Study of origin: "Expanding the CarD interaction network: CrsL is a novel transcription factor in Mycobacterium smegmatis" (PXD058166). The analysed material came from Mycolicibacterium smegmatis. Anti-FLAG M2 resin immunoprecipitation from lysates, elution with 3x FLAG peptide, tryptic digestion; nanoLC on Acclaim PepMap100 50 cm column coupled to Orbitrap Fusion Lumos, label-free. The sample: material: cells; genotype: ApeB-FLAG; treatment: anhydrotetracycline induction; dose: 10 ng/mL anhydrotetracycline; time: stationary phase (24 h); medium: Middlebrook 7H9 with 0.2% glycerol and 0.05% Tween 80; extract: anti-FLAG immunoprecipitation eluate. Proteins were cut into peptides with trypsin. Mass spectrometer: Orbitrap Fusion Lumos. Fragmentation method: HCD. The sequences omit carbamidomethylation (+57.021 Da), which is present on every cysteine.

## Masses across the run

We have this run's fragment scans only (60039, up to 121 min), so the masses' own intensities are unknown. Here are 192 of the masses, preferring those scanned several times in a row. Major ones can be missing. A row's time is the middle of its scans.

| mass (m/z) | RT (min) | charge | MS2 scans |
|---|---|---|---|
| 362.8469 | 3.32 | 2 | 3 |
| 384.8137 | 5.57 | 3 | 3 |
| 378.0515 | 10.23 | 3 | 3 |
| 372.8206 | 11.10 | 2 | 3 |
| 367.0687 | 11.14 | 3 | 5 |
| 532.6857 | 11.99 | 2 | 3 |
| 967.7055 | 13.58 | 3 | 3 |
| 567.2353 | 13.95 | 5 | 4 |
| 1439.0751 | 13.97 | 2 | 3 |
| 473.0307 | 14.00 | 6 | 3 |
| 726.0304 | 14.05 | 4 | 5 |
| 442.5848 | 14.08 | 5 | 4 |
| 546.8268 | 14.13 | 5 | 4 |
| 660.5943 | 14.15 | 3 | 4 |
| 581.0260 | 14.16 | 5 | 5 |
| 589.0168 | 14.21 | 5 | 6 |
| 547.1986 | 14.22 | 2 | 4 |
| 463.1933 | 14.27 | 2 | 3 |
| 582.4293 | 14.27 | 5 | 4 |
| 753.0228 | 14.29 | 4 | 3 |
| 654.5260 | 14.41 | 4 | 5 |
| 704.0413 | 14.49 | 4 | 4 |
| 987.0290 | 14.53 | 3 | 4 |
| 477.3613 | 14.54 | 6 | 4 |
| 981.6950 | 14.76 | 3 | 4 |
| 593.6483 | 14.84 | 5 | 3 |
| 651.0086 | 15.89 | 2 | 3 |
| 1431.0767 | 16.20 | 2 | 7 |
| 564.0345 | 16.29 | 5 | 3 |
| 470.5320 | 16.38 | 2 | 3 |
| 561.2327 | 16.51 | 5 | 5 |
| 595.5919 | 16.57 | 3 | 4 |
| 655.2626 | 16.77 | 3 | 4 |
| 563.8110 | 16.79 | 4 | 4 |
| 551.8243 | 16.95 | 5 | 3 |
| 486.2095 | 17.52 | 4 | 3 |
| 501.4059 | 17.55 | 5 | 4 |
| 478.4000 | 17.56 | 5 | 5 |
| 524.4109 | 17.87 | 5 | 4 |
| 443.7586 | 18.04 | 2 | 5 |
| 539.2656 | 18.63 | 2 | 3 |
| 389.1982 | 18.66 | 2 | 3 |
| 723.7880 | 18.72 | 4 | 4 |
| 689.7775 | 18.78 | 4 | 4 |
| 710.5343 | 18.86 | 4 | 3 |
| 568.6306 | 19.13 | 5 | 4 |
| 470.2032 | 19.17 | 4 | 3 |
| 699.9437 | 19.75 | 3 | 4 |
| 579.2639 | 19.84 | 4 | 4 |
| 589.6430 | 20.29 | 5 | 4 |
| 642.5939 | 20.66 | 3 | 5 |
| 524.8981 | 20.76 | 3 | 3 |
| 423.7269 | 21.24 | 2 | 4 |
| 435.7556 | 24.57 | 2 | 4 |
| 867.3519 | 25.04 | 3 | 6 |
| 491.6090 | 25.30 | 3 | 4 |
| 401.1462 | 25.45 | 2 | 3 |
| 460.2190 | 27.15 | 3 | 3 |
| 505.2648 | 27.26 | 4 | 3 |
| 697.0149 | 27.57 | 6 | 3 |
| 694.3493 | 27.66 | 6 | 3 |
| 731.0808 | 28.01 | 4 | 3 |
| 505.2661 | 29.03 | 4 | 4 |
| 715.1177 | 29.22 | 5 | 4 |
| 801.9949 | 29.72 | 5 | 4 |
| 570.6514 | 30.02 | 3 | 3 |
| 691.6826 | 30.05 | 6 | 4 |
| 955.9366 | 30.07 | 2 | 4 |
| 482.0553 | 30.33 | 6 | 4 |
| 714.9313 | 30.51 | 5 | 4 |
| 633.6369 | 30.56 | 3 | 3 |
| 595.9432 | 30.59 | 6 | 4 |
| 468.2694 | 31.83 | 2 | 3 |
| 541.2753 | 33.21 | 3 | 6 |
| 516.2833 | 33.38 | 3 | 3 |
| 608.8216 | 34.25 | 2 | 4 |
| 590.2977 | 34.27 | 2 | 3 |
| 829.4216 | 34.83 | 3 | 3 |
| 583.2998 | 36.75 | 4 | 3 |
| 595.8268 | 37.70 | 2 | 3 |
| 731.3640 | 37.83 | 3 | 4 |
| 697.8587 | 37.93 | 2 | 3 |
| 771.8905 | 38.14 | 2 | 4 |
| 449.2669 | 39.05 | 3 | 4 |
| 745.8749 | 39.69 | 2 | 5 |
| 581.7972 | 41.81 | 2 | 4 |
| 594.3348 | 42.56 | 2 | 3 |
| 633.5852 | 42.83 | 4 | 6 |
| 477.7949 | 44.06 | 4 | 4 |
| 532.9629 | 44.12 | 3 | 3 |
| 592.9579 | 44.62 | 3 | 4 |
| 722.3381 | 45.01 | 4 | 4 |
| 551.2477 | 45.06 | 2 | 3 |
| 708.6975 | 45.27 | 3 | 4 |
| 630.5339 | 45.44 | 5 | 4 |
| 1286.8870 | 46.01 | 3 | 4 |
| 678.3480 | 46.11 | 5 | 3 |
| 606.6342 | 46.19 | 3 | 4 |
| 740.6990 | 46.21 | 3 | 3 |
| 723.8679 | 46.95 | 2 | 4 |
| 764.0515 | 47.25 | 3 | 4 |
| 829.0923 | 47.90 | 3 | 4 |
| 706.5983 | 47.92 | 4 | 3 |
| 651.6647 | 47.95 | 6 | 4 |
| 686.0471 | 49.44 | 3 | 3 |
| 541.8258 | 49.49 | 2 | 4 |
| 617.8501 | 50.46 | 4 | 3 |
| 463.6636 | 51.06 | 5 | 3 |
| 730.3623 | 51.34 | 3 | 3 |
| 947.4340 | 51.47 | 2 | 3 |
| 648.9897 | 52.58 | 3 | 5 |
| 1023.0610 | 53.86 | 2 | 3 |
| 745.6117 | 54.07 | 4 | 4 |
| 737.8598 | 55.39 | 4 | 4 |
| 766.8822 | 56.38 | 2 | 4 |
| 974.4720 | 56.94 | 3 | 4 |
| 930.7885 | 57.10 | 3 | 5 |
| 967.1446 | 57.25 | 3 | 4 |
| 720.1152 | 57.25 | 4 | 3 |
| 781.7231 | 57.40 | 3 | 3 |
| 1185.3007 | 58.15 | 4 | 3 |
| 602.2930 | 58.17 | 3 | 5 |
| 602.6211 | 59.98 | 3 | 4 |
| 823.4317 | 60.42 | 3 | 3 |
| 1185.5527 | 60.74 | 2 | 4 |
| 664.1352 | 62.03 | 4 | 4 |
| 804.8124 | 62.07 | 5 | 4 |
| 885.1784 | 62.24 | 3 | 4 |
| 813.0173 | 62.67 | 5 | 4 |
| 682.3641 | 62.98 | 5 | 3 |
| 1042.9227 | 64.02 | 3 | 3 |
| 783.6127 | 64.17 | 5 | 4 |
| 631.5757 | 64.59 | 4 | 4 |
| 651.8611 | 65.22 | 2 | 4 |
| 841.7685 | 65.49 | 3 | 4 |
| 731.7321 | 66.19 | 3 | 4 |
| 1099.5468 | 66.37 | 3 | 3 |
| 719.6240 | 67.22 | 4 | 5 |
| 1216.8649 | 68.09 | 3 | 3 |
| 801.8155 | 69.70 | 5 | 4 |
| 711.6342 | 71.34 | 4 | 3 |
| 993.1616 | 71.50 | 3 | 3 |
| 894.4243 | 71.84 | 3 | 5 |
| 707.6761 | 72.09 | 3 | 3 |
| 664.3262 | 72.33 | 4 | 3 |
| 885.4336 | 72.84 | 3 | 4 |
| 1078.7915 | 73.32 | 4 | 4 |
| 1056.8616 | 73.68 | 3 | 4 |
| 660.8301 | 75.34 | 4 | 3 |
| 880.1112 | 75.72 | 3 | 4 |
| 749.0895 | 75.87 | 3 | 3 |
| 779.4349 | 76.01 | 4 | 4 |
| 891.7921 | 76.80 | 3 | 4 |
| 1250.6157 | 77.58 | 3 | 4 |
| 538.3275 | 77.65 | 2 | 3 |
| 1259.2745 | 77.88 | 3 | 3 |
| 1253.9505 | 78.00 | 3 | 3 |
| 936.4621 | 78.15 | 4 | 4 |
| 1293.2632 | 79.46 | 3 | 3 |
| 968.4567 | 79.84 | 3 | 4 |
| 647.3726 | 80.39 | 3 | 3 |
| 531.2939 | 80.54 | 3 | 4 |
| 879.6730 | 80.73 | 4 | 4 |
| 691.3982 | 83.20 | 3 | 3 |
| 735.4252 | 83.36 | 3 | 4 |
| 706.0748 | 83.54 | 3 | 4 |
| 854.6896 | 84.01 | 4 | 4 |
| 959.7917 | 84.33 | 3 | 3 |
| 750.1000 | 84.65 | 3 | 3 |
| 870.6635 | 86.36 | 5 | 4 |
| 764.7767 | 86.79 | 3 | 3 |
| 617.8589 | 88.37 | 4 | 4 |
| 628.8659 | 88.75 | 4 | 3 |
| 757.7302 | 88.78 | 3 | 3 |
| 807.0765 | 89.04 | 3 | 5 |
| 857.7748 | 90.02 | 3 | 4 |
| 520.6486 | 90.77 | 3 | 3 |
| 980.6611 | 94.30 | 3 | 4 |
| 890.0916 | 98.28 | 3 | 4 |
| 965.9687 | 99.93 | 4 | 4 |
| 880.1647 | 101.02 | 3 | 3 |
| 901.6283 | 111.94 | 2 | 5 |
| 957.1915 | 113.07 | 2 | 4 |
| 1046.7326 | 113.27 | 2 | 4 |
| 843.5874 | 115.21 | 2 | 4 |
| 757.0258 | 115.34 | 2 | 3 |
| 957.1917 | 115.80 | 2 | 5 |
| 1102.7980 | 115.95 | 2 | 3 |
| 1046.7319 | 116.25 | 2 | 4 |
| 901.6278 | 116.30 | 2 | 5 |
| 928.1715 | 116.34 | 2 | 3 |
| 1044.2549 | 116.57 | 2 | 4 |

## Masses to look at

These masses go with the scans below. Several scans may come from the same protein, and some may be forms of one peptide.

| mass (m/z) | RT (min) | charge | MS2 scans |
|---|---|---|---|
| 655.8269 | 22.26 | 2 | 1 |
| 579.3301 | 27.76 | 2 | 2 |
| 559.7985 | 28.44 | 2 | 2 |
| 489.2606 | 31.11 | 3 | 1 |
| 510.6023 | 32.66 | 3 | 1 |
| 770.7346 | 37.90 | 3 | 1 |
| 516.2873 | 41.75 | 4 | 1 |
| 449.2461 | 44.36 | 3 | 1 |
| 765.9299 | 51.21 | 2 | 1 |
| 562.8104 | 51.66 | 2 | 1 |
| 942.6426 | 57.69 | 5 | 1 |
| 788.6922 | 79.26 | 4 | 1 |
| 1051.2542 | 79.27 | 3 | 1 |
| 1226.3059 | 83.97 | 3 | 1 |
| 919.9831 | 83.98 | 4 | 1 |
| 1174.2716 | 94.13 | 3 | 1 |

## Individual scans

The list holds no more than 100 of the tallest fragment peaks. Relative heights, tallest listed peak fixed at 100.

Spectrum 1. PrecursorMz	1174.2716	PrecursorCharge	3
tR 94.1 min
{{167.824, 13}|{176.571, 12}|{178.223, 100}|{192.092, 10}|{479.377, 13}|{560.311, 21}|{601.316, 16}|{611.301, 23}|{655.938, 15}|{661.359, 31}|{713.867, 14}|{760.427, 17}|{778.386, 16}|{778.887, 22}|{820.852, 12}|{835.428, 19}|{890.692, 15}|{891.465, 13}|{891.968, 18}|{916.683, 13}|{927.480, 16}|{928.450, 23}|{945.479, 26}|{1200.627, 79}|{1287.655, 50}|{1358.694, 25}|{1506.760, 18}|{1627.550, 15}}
Proposed sequence: LNSLFQGGQPVDVAELIAYFASPASNAVTGNTIR [60%]
Labelled peaks: 560.311 = y5, 661.359 = y6, 760.427 = y7, 1200.627 = y12, 1287.655 = y13, 1358.694 = y14, 945.479 = b9, 928.450 = b9-NH3, 611.301 = PVDVAE internal

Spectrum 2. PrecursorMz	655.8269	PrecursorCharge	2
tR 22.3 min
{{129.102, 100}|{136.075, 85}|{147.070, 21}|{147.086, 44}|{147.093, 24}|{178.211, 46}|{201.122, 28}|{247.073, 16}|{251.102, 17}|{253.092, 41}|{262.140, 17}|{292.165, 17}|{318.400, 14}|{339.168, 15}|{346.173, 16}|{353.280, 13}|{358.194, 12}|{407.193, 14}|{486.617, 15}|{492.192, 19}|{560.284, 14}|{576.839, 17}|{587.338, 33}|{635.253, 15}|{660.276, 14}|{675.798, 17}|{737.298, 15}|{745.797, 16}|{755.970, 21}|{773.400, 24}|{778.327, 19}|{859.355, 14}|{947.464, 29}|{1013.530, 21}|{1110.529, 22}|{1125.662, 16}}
Proposed sequence: VTYSSGEPEITK [90%]
Labelled peaks: 587.338 = y5, 773.400 = y7, 947.464 = y9, 1110.529 = y10, 201.122 = b2, 129.102 = y1-H2O, 346.173 = b3-H2O, 136.075 = imm(Y)

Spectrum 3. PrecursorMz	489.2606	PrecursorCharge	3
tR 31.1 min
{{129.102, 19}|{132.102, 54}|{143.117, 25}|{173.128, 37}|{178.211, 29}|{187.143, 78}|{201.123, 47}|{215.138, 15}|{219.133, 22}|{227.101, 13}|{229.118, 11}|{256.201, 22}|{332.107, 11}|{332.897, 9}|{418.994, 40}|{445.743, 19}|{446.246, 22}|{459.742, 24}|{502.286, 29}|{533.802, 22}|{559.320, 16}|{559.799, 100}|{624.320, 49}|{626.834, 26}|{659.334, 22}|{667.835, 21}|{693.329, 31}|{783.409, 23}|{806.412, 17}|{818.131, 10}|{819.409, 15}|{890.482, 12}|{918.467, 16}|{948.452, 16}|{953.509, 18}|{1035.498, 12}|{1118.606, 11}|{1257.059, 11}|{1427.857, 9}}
Proposed sequence: SLVHRAPELDESL [99%]
Labelled peaks: 132.102 = y1, 219.133 = y2, 201.123 = b2, 890.482 = b8, 445.743 = b8^2, 502.286 = b9^2, 559.799 = b10^2, 624.320 = b11^2, 667.835 = b12^2, 173.128 = a2, 227.101 = PE internal, 229.118 = LD internal, 332.107 = DES internal, 446.246 = b8^2 13C

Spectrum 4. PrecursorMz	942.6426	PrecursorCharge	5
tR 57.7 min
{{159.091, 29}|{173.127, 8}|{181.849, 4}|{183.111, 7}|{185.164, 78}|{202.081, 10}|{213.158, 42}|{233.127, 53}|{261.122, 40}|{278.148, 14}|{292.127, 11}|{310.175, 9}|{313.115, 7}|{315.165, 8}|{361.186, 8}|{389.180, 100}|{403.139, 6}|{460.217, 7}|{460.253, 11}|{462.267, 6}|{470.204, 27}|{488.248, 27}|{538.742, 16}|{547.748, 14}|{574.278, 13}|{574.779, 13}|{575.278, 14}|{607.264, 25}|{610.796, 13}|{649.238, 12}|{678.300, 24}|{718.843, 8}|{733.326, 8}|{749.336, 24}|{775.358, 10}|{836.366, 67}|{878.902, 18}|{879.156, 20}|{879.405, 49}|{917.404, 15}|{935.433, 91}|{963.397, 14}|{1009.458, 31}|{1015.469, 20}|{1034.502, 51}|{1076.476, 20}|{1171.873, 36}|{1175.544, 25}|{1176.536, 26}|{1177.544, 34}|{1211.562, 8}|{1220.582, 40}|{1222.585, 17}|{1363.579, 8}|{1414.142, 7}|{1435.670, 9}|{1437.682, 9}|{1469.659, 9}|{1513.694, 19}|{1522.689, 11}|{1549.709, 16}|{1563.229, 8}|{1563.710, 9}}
Proposed sequence: no confident match

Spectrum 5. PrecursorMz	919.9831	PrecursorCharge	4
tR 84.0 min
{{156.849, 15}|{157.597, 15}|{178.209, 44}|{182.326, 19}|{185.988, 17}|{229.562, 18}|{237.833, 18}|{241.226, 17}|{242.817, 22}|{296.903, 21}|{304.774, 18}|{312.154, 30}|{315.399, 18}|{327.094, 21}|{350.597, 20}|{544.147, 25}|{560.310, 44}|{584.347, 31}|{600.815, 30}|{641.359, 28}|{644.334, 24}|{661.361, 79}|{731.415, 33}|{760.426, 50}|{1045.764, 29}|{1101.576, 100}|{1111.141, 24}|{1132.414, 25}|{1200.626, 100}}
Proposed sequence: RLNSLFQGGQPVDVAELIAYFASPASNAVTGNTIR [60%]
Labelled peaks: 560.310 = y5, 661.361 = y6, 760.426 = y7, 1200.626 = y12, 600.815 = y12^2, 644.334 = y13^2, 584.347 = b5, 731.415 = b6, 1101.576 = b10, 312.154 = PVD internal

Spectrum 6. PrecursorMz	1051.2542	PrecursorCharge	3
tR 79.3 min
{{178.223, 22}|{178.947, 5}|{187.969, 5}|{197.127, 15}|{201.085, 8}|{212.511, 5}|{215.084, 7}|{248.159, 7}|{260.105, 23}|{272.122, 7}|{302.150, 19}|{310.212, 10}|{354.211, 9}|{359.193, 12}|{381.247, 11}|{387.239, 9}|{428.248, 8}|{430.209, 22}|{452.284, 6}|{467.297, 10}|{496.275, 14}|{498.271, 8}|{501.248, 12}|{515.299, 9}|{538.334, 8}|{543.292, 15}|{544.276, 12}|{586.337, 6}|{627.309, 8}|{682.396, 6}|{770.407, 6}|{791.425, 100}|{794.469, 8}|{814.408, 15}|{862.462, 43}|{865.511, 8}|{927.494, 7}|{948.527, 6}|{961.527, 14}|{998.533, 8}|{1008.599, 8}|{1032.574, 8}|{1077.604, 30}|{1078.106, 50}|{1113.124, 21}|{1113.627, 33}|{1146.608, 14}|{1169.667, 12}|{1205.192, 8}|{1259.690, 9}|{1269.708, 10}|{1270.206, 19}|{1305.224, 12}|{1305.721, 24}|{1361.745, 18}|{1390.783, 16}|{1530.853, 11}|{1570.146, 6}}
Proposed sequence: AGMIGLAEALAPVLADKGITINAVAPGFIETK [99%]
Labelled peaks: 248.159 = y2, 791.425 = y7, 862.462 = y8, 961.527 = y9, 1032.574 = y10, 1146.608 = y11, 1259.690 = y12, 1530.853 = y15, 1077.604 = y21^2, 1113.124 = y22^2, 1169.667 = y23^2, 1205.192 = y24^2, 1269.708 = y25^2, 1305.224 = y26^2, 260.105 = b3, 430.209 = b5, 543.292 = b6, 814.408 = b9, 927.494 = b10, 998.533 = b11, 359.193 = y3-H2O, 515.299 = a6, 197.127 = PV internal, 201.085 = AE internal, 272.122 = AEA internal, 302.150 = GMI internal, 310.212 = PVL internal, 381.247 = LAPV internal, 428.248 = LADK internal, 496.275 = PVLAD internal, 544.276 = PGFIE internal, 1078.106 = y21^2 13C, 1113.627 = y22^2 13C, 1270.206 = y25^2 13C, 1305.721 = y26^2 13C

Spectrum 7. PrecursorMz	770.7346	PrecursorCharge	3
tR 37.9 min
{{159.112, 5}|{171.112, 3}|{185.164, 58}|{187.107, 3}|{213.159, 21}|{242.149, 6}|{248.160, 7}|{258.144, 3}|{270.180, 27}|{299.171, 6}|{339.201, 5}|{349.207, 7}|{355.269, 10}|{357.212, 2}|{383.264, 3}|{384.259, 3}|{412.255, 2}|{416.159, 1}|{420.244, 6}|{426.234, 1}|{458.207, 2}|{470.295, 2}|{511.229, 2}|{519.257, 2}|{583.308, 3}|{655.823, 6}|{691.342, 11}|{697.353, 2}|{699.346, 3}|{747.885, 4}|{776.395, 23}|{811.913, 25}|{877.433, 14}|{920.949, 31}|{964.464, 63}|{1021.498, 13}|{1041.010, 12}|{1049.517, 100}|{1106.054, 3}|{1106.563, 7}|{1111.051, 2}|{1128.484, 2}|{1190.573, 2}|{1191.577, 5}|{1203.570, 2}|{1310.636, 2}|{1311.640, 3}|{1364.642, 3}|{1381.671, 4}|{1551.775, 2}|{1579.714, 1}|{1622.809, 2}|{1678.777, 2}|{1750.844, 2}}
Proposed sequence: VIGLSSMAGIAGNRGQTNYATTK [99%]
Labelled peaks: 248.160 = y2, 349.207 = y3, 420.244 = y4, 583.308 = y5, 697.353 = y6, 1310.636 = y12, 655.823 = y12^2, 1381.671 = y13, 691.342 = y13^2, 747.885 = y14^2, 1551.775 = y15, 776.395 = y15^2, 1622.809 = y16, 811.913 = y16^2, 877.433 = y17^2, 920.949 = y18^2, 964.464 = y19^2, 1049.517 = y21^2, 1106.054 = y22^2, 213.159 = b2, 270.180 = b3, 383.264 = b4, 470.295 = b5, 1364.642 = y13-NH3, 1041.010 = y21-NH3^2, 185.164 = a2, 355.269 = a4, 171.112 = IG internal, 242.149 = AGI internal, 258.144 = GLS internal, 299.171 = GIAG internal, 1311.640 = y12 13C

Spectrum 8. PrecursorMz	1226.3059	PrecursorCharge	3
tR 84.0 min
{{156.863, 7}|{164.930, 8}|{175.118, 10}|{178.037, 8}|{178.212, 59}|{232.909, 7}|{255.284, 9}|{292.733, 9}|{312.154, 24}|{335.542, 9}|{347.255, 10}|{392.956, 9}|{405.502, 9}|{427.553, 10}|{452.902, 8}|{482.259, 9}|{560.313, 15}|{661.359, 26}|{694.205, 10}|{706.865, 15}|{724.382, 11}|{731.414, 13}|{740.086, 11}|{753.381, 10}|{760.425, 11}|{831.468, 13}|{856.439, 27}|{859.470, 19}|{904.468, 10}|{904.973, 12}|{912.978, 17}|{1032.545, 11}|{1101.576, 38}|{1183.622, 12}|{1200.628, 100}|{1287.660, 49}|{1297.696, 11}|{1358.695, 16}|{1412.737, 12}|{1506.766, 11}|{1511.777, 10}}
Proposed sequence: RLNSLFQGGQPVDVAELIAYFASPASNAVTGNTIR [99%]
Labelled peaks: 175.118 = y1, 560.313 = y5, 661.359 = y6, 760.425 = y7, 831.468 = y8, 1032.545 = y10, 1200.628 = y12, 1287.660 = y13, 1358.695 = y14, 753.381 = y15^2, 731.414 = b6, 859.470 = b7, 1101.576 = b10, 1297.696 = b12, 1412.737 = b13, 706.865 = b13^2, 1511.777 = b14, 856.439 = b16^2, 912.978 = b17^2, 904.468 = b17-NH3^2, 312.154 = PVD internal, 482.259 = PVDVA internal, 904.973 = b17-NH3^2 13C

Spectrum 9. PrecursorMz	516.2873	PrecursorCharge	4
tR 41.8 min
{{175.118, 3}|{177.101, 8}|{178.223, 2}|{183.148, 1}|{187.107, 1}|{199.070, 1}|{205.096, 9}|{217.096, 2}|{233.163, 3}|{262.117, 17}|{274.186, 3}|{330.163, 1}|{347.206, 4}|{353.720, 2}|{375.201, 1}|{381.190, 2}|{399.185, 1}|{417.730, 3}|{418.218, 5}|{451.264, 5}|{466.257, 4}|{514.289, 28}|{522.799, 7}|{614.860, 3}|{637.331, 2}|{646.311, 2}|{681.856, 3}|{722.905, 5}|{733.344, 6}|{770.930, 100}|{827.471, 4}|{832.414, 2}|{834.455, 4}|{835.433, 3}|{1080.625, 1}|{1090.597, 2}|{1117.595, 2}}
Proposed sequence: FGGFIPGIRPGKPTADYLR [99%]
Labelled peaks: 175.118 = y1, 451.264 = y3, 637.331 = y5, 835.433 = y7, 418.218 = y7^2, 1117.595 = y10, 770.930 = y14^2, 514.289 = y14^3, 827.471 = y15^2, 205.096 = b2, 262.117 = b3, 177.101 = a2, 375.201 = GGFI internal

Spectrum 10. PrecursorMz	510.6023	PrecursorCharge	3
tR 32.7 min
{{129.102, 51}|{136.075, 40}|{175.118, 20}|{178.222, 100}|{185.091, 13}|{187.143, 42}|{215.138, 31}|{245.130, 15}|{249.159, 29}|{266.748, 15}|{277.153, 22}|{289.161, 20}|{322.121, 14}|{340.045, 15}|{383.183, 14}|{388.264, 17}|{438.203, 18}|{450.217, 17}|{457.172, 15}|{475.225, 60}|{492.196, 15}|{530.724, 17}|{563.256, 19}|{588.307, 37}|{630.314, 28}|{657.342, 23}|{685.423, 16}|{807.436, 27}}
Proposed sequence: LTEGLVGNGTIGEGGR [90%]
Labelled peaks: 175.118 = y1, 289.161 = y3, 475.225 = y5, 588.307 = y6, 215.138 = b2, 450.217 = y10-H2O^2, 187.143 = a2

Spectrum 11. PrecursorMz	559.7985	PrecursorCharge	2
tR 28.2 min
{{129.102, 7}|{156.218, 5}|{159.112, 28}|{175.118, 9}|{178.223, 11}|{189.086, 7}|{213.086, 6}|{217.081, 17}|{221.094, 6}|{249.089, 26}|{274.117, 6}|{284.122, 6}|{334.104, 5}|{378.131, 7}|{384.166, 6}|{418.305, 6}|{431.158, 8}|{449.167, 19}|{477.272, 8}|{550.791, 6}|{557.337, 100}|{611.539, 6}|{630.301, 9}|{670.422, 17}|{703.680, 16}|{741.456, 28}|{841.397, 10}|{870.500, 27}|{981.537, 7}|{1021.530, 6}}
Proposed sequence: M[Oxidation]TEAIPLATR [99%]
Labelled peaks: 175.118 = y1, 557.337 = y5, 670.422 = y6, 741.456 = y7, 870.500 = y8, 249.089 = b2, 378.131 = b3, 449.167 = b4, 477.272 = y9-H2O^2, 431.158 = b4-H2O, 221.094 = a2, 550.791 = parent-H2O^2

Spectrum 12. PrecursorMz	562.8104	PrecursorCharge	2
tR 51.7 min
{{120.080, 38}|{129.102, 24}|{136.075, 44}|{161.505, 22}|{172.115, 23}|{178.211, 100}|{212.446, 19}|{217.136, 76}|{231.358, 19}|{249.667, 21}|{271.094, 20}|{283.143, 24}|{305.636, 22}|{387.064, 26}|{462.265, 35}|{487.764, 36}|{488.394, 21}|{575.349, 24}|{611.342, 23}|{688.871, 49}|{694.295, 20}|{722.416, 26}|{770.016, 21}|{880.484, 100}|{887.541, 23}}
Proposed sequence: MLSAFISSLR [90%]
Labelled peaks: 462.265 = y4, 575.349 = y5, 722.416 = y6, 880.484 = y8, 217.136 = a2, 120.080 = imm(F)

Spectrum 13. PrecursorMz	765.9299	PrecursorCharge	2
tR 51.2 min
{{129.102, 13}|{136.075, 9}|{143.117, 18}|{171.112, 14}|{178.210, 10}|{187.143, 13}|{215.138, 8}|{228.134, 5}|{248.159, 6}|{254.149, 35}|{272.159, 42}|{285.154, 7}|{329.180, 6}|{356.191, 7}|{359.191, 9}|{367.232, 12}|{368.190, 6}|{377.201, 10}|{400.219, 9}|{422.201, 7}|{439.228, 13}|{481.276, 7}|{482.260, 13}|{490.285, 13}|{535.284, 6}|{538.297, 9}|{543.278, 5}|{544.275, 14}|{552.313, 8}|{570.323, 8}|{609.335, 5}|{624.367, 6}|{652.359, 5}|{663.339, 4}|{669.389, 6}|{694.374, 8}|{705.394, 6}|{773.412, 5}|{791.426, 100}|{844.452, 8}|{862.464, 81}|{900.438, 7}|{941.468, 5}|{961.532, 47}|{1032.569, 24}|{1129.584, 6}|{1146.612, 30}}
Against scan 6, this peptide measures about 1620.90 Da lighter. Shared peaks include that scan's y2, y7, y8, y9, y10 and y11.
Proposed sequence: GITINAVAPGFIETK [99%]
Labelled peaks: 248.159 = y2, 377.201 = y3, 490.285 = y4, 694.374 = y6, 791.426 = y7, 862.464 = y8, 961.532 = y9, 1032.569 = y10, 1146.612 = y11, 171.112 = b2, 272.159 = b3, 570.323 = b6, 669.389 = b7, 129.102 = y1-H2O, 359.191 = y3-H2O, 773.412 = y7-H2O, 844.452 = y8-H2O, 1129.584 = y11-NH3, 254.149 = b3-H2O, 367.232 = b4-H2O, 482.260 = b5-NH3, 552.313 = b6-H2O, 652.359 = b7-NH3, 143.117 = a2, 187.143 = IT-CO internal, 215.138 = IT internal, 228.134 = IN internal, 285.154 = NAV internal, 329.180 = TIN internal, 356.191 = NAVA internal, 400.219 = TINA internal, 544.275 = PGFIE internal

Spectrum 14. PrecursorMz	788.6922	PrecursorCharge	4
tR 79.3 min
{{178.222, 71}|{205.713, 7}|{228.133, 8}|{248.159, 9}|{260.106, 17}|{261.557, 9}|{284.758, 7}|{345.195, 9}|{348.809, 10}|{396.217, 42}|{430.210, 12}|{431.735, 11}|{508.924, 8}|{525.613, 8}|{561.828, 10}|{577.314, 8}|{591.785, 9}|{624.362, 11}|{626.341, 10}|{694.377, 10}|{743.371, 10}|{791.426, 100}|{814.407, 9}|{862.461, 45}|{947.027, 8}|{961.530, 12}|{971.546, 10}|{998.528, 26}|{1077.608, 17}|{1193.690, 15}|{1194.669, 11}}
Same neutral mass as scan 6, in a different charge state and at about the same time. The peaks in common include scan 6's b5, b9, b11, y2, y7, y8, y9 and y21^2.
Proposed sequence: AGMIGLAEALAPVLADKGITINAVAPGFIETK [90%]
Labelled peaks: 248.159 = y2, 694.377 = y6, 791.426 = y7, 396.217 = y7^2, 862.461 = y8, 431.735 = y8^2, 961.530 = y9, 1077.608 = y21^2, 260.106 = b3, 430.210 = b5, 743.371 = b8, 814.407 = b9, 998.528 = b11, 947.027 = b20^2, 228.133 = IN internal

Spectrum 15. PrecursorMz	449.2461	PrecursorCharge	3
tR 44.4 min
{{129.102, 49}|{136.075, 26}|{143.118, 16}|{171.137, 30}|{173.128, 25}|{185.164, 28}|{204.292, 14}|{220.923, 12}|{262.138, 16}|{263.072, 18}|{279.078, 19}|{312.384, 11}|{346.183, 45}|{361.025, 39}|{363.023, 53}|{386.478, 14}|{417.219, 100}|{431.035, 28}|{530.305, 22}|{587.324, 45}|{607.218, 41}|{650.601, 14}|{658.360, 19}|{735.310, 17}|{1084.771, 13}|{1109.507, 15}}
Proposed sequence: VIGLSSMAGIAGNR [90%]
Labelled peaks: 346.183 = y3, 417.219 = y4, 530.305 = y5, 587.324 = y6, 658.360 = y7, 185.164 = a2

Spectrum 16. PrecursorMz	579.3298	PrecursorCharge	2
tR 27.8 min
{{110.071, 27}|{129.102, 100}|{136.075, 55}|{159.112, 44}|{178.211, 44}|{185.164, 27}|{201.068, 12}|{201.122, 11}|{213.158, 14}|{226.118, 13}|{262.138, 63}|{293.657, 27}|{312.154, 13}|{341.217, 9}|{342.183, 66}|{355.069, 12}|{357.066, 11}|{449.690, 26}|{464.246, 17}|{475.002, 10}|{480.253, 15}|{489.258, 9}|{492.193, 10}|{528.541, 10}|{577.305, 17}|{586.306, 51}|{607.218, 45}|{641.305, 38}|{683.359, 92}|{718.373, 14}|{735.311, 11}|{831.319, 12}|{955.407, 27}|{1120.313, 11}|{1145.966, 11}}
Proposed sequence: LVQVTQDLGGK [90%]
Labelled peaks: 489.258 = y5, 718.373 = y7, 213.158 = b2, 341.217 = b3, 129.102 = y1-H2O, 464.246 = y9-H2O^2, 185.164 = a2
Further peaks fit a co-eluting peptide: ATGHITDSGDVPPWQR (3+, m/z 579.62): 480.253 = b5, 586.306 = y4, 683.359 = y5, 955.407 = b10

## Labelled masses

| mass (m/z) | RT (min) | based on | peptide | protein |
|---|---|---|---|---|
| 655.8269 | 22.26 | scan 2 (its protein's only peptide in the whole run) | VTYSSGEPEITK | DUF3060 domain-containing protein (A0R324) (rests on one peptide) |
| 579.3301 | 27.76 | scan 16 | LVQVTQDLGGK | Polysaccharide biosynthesis protein (I7G9G4) |
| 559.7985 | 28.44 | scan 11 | M[Oxidation]TEAIPLATR | fabG4 |
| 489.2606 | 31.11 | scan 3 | SLVHRAPELDESL | Polysaccharide biosynthesis protein (I7G9G4) |
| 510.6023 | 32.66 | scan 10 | LTEGLVGNGTIGEGGR | fabG4 |
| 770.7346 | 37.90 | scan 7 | VIGLSSMAGIAGNRGQTNYATTK | fabG4 |
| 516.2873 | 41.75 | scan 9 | FGGFIPGIRPGKPTADYLR | secY |
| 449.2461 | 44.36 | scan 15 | VIGLSSMAGIAGNR | fabG4 |
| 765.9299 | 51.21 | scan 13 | GITINAVAPGFIETK | fabG4 |
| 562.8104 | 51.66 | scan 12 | MLSAFISSLR | secY |
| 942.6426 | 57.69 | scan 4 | unassigned | - |
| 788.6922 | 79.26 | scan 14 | AGMIGLAEALAPVLADKGITINAVAPGFIETK | fabG4 |
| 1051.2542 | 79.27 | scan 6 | AGMIGLAEALAPVLADKGITINAVAPGFIETK | fabG4 |
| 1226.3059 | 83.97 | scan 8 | RLNSLFQGGQPVDVAELIAYFASPASNAVTGNTIR | fabG4 |
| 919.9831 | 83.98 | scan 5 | RLNSLFQGGQPVDVAELIAYFASPASNAVTGNTIR (uncertain) | fabG4, if the peptide is right |
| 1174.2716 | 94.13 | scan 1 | LNSLFQGGQPVDVAELIAYFASPASNAVTGNTIR (uncertain) | fabG4, if the peptide is right |

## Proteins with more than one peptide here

- Scans 3 and 16: 2 peptides of Polysaccharide biosynthesis protein (MSMEI_5809, I7G9G4). These scans cover residues 277-287 and 499-511 of its 511 residues.
- Scans 6, 7, 8, 10, 11, 13, 14 and 15: 7 peptides of 3-oxoacyl-acyl-carrier protein reductase FabG4 (fabG4, I7G1P3). These scans cover residues 322-402 and 407-441 of its 450 residues. Scans 1 and 5 may belong here too.
- Scans 9 and 12: 2 peptides of Protein translocase subunit SecY (secY, I7F8N2). These scans cover residues 1-10 and 352-370 of its 441 residues.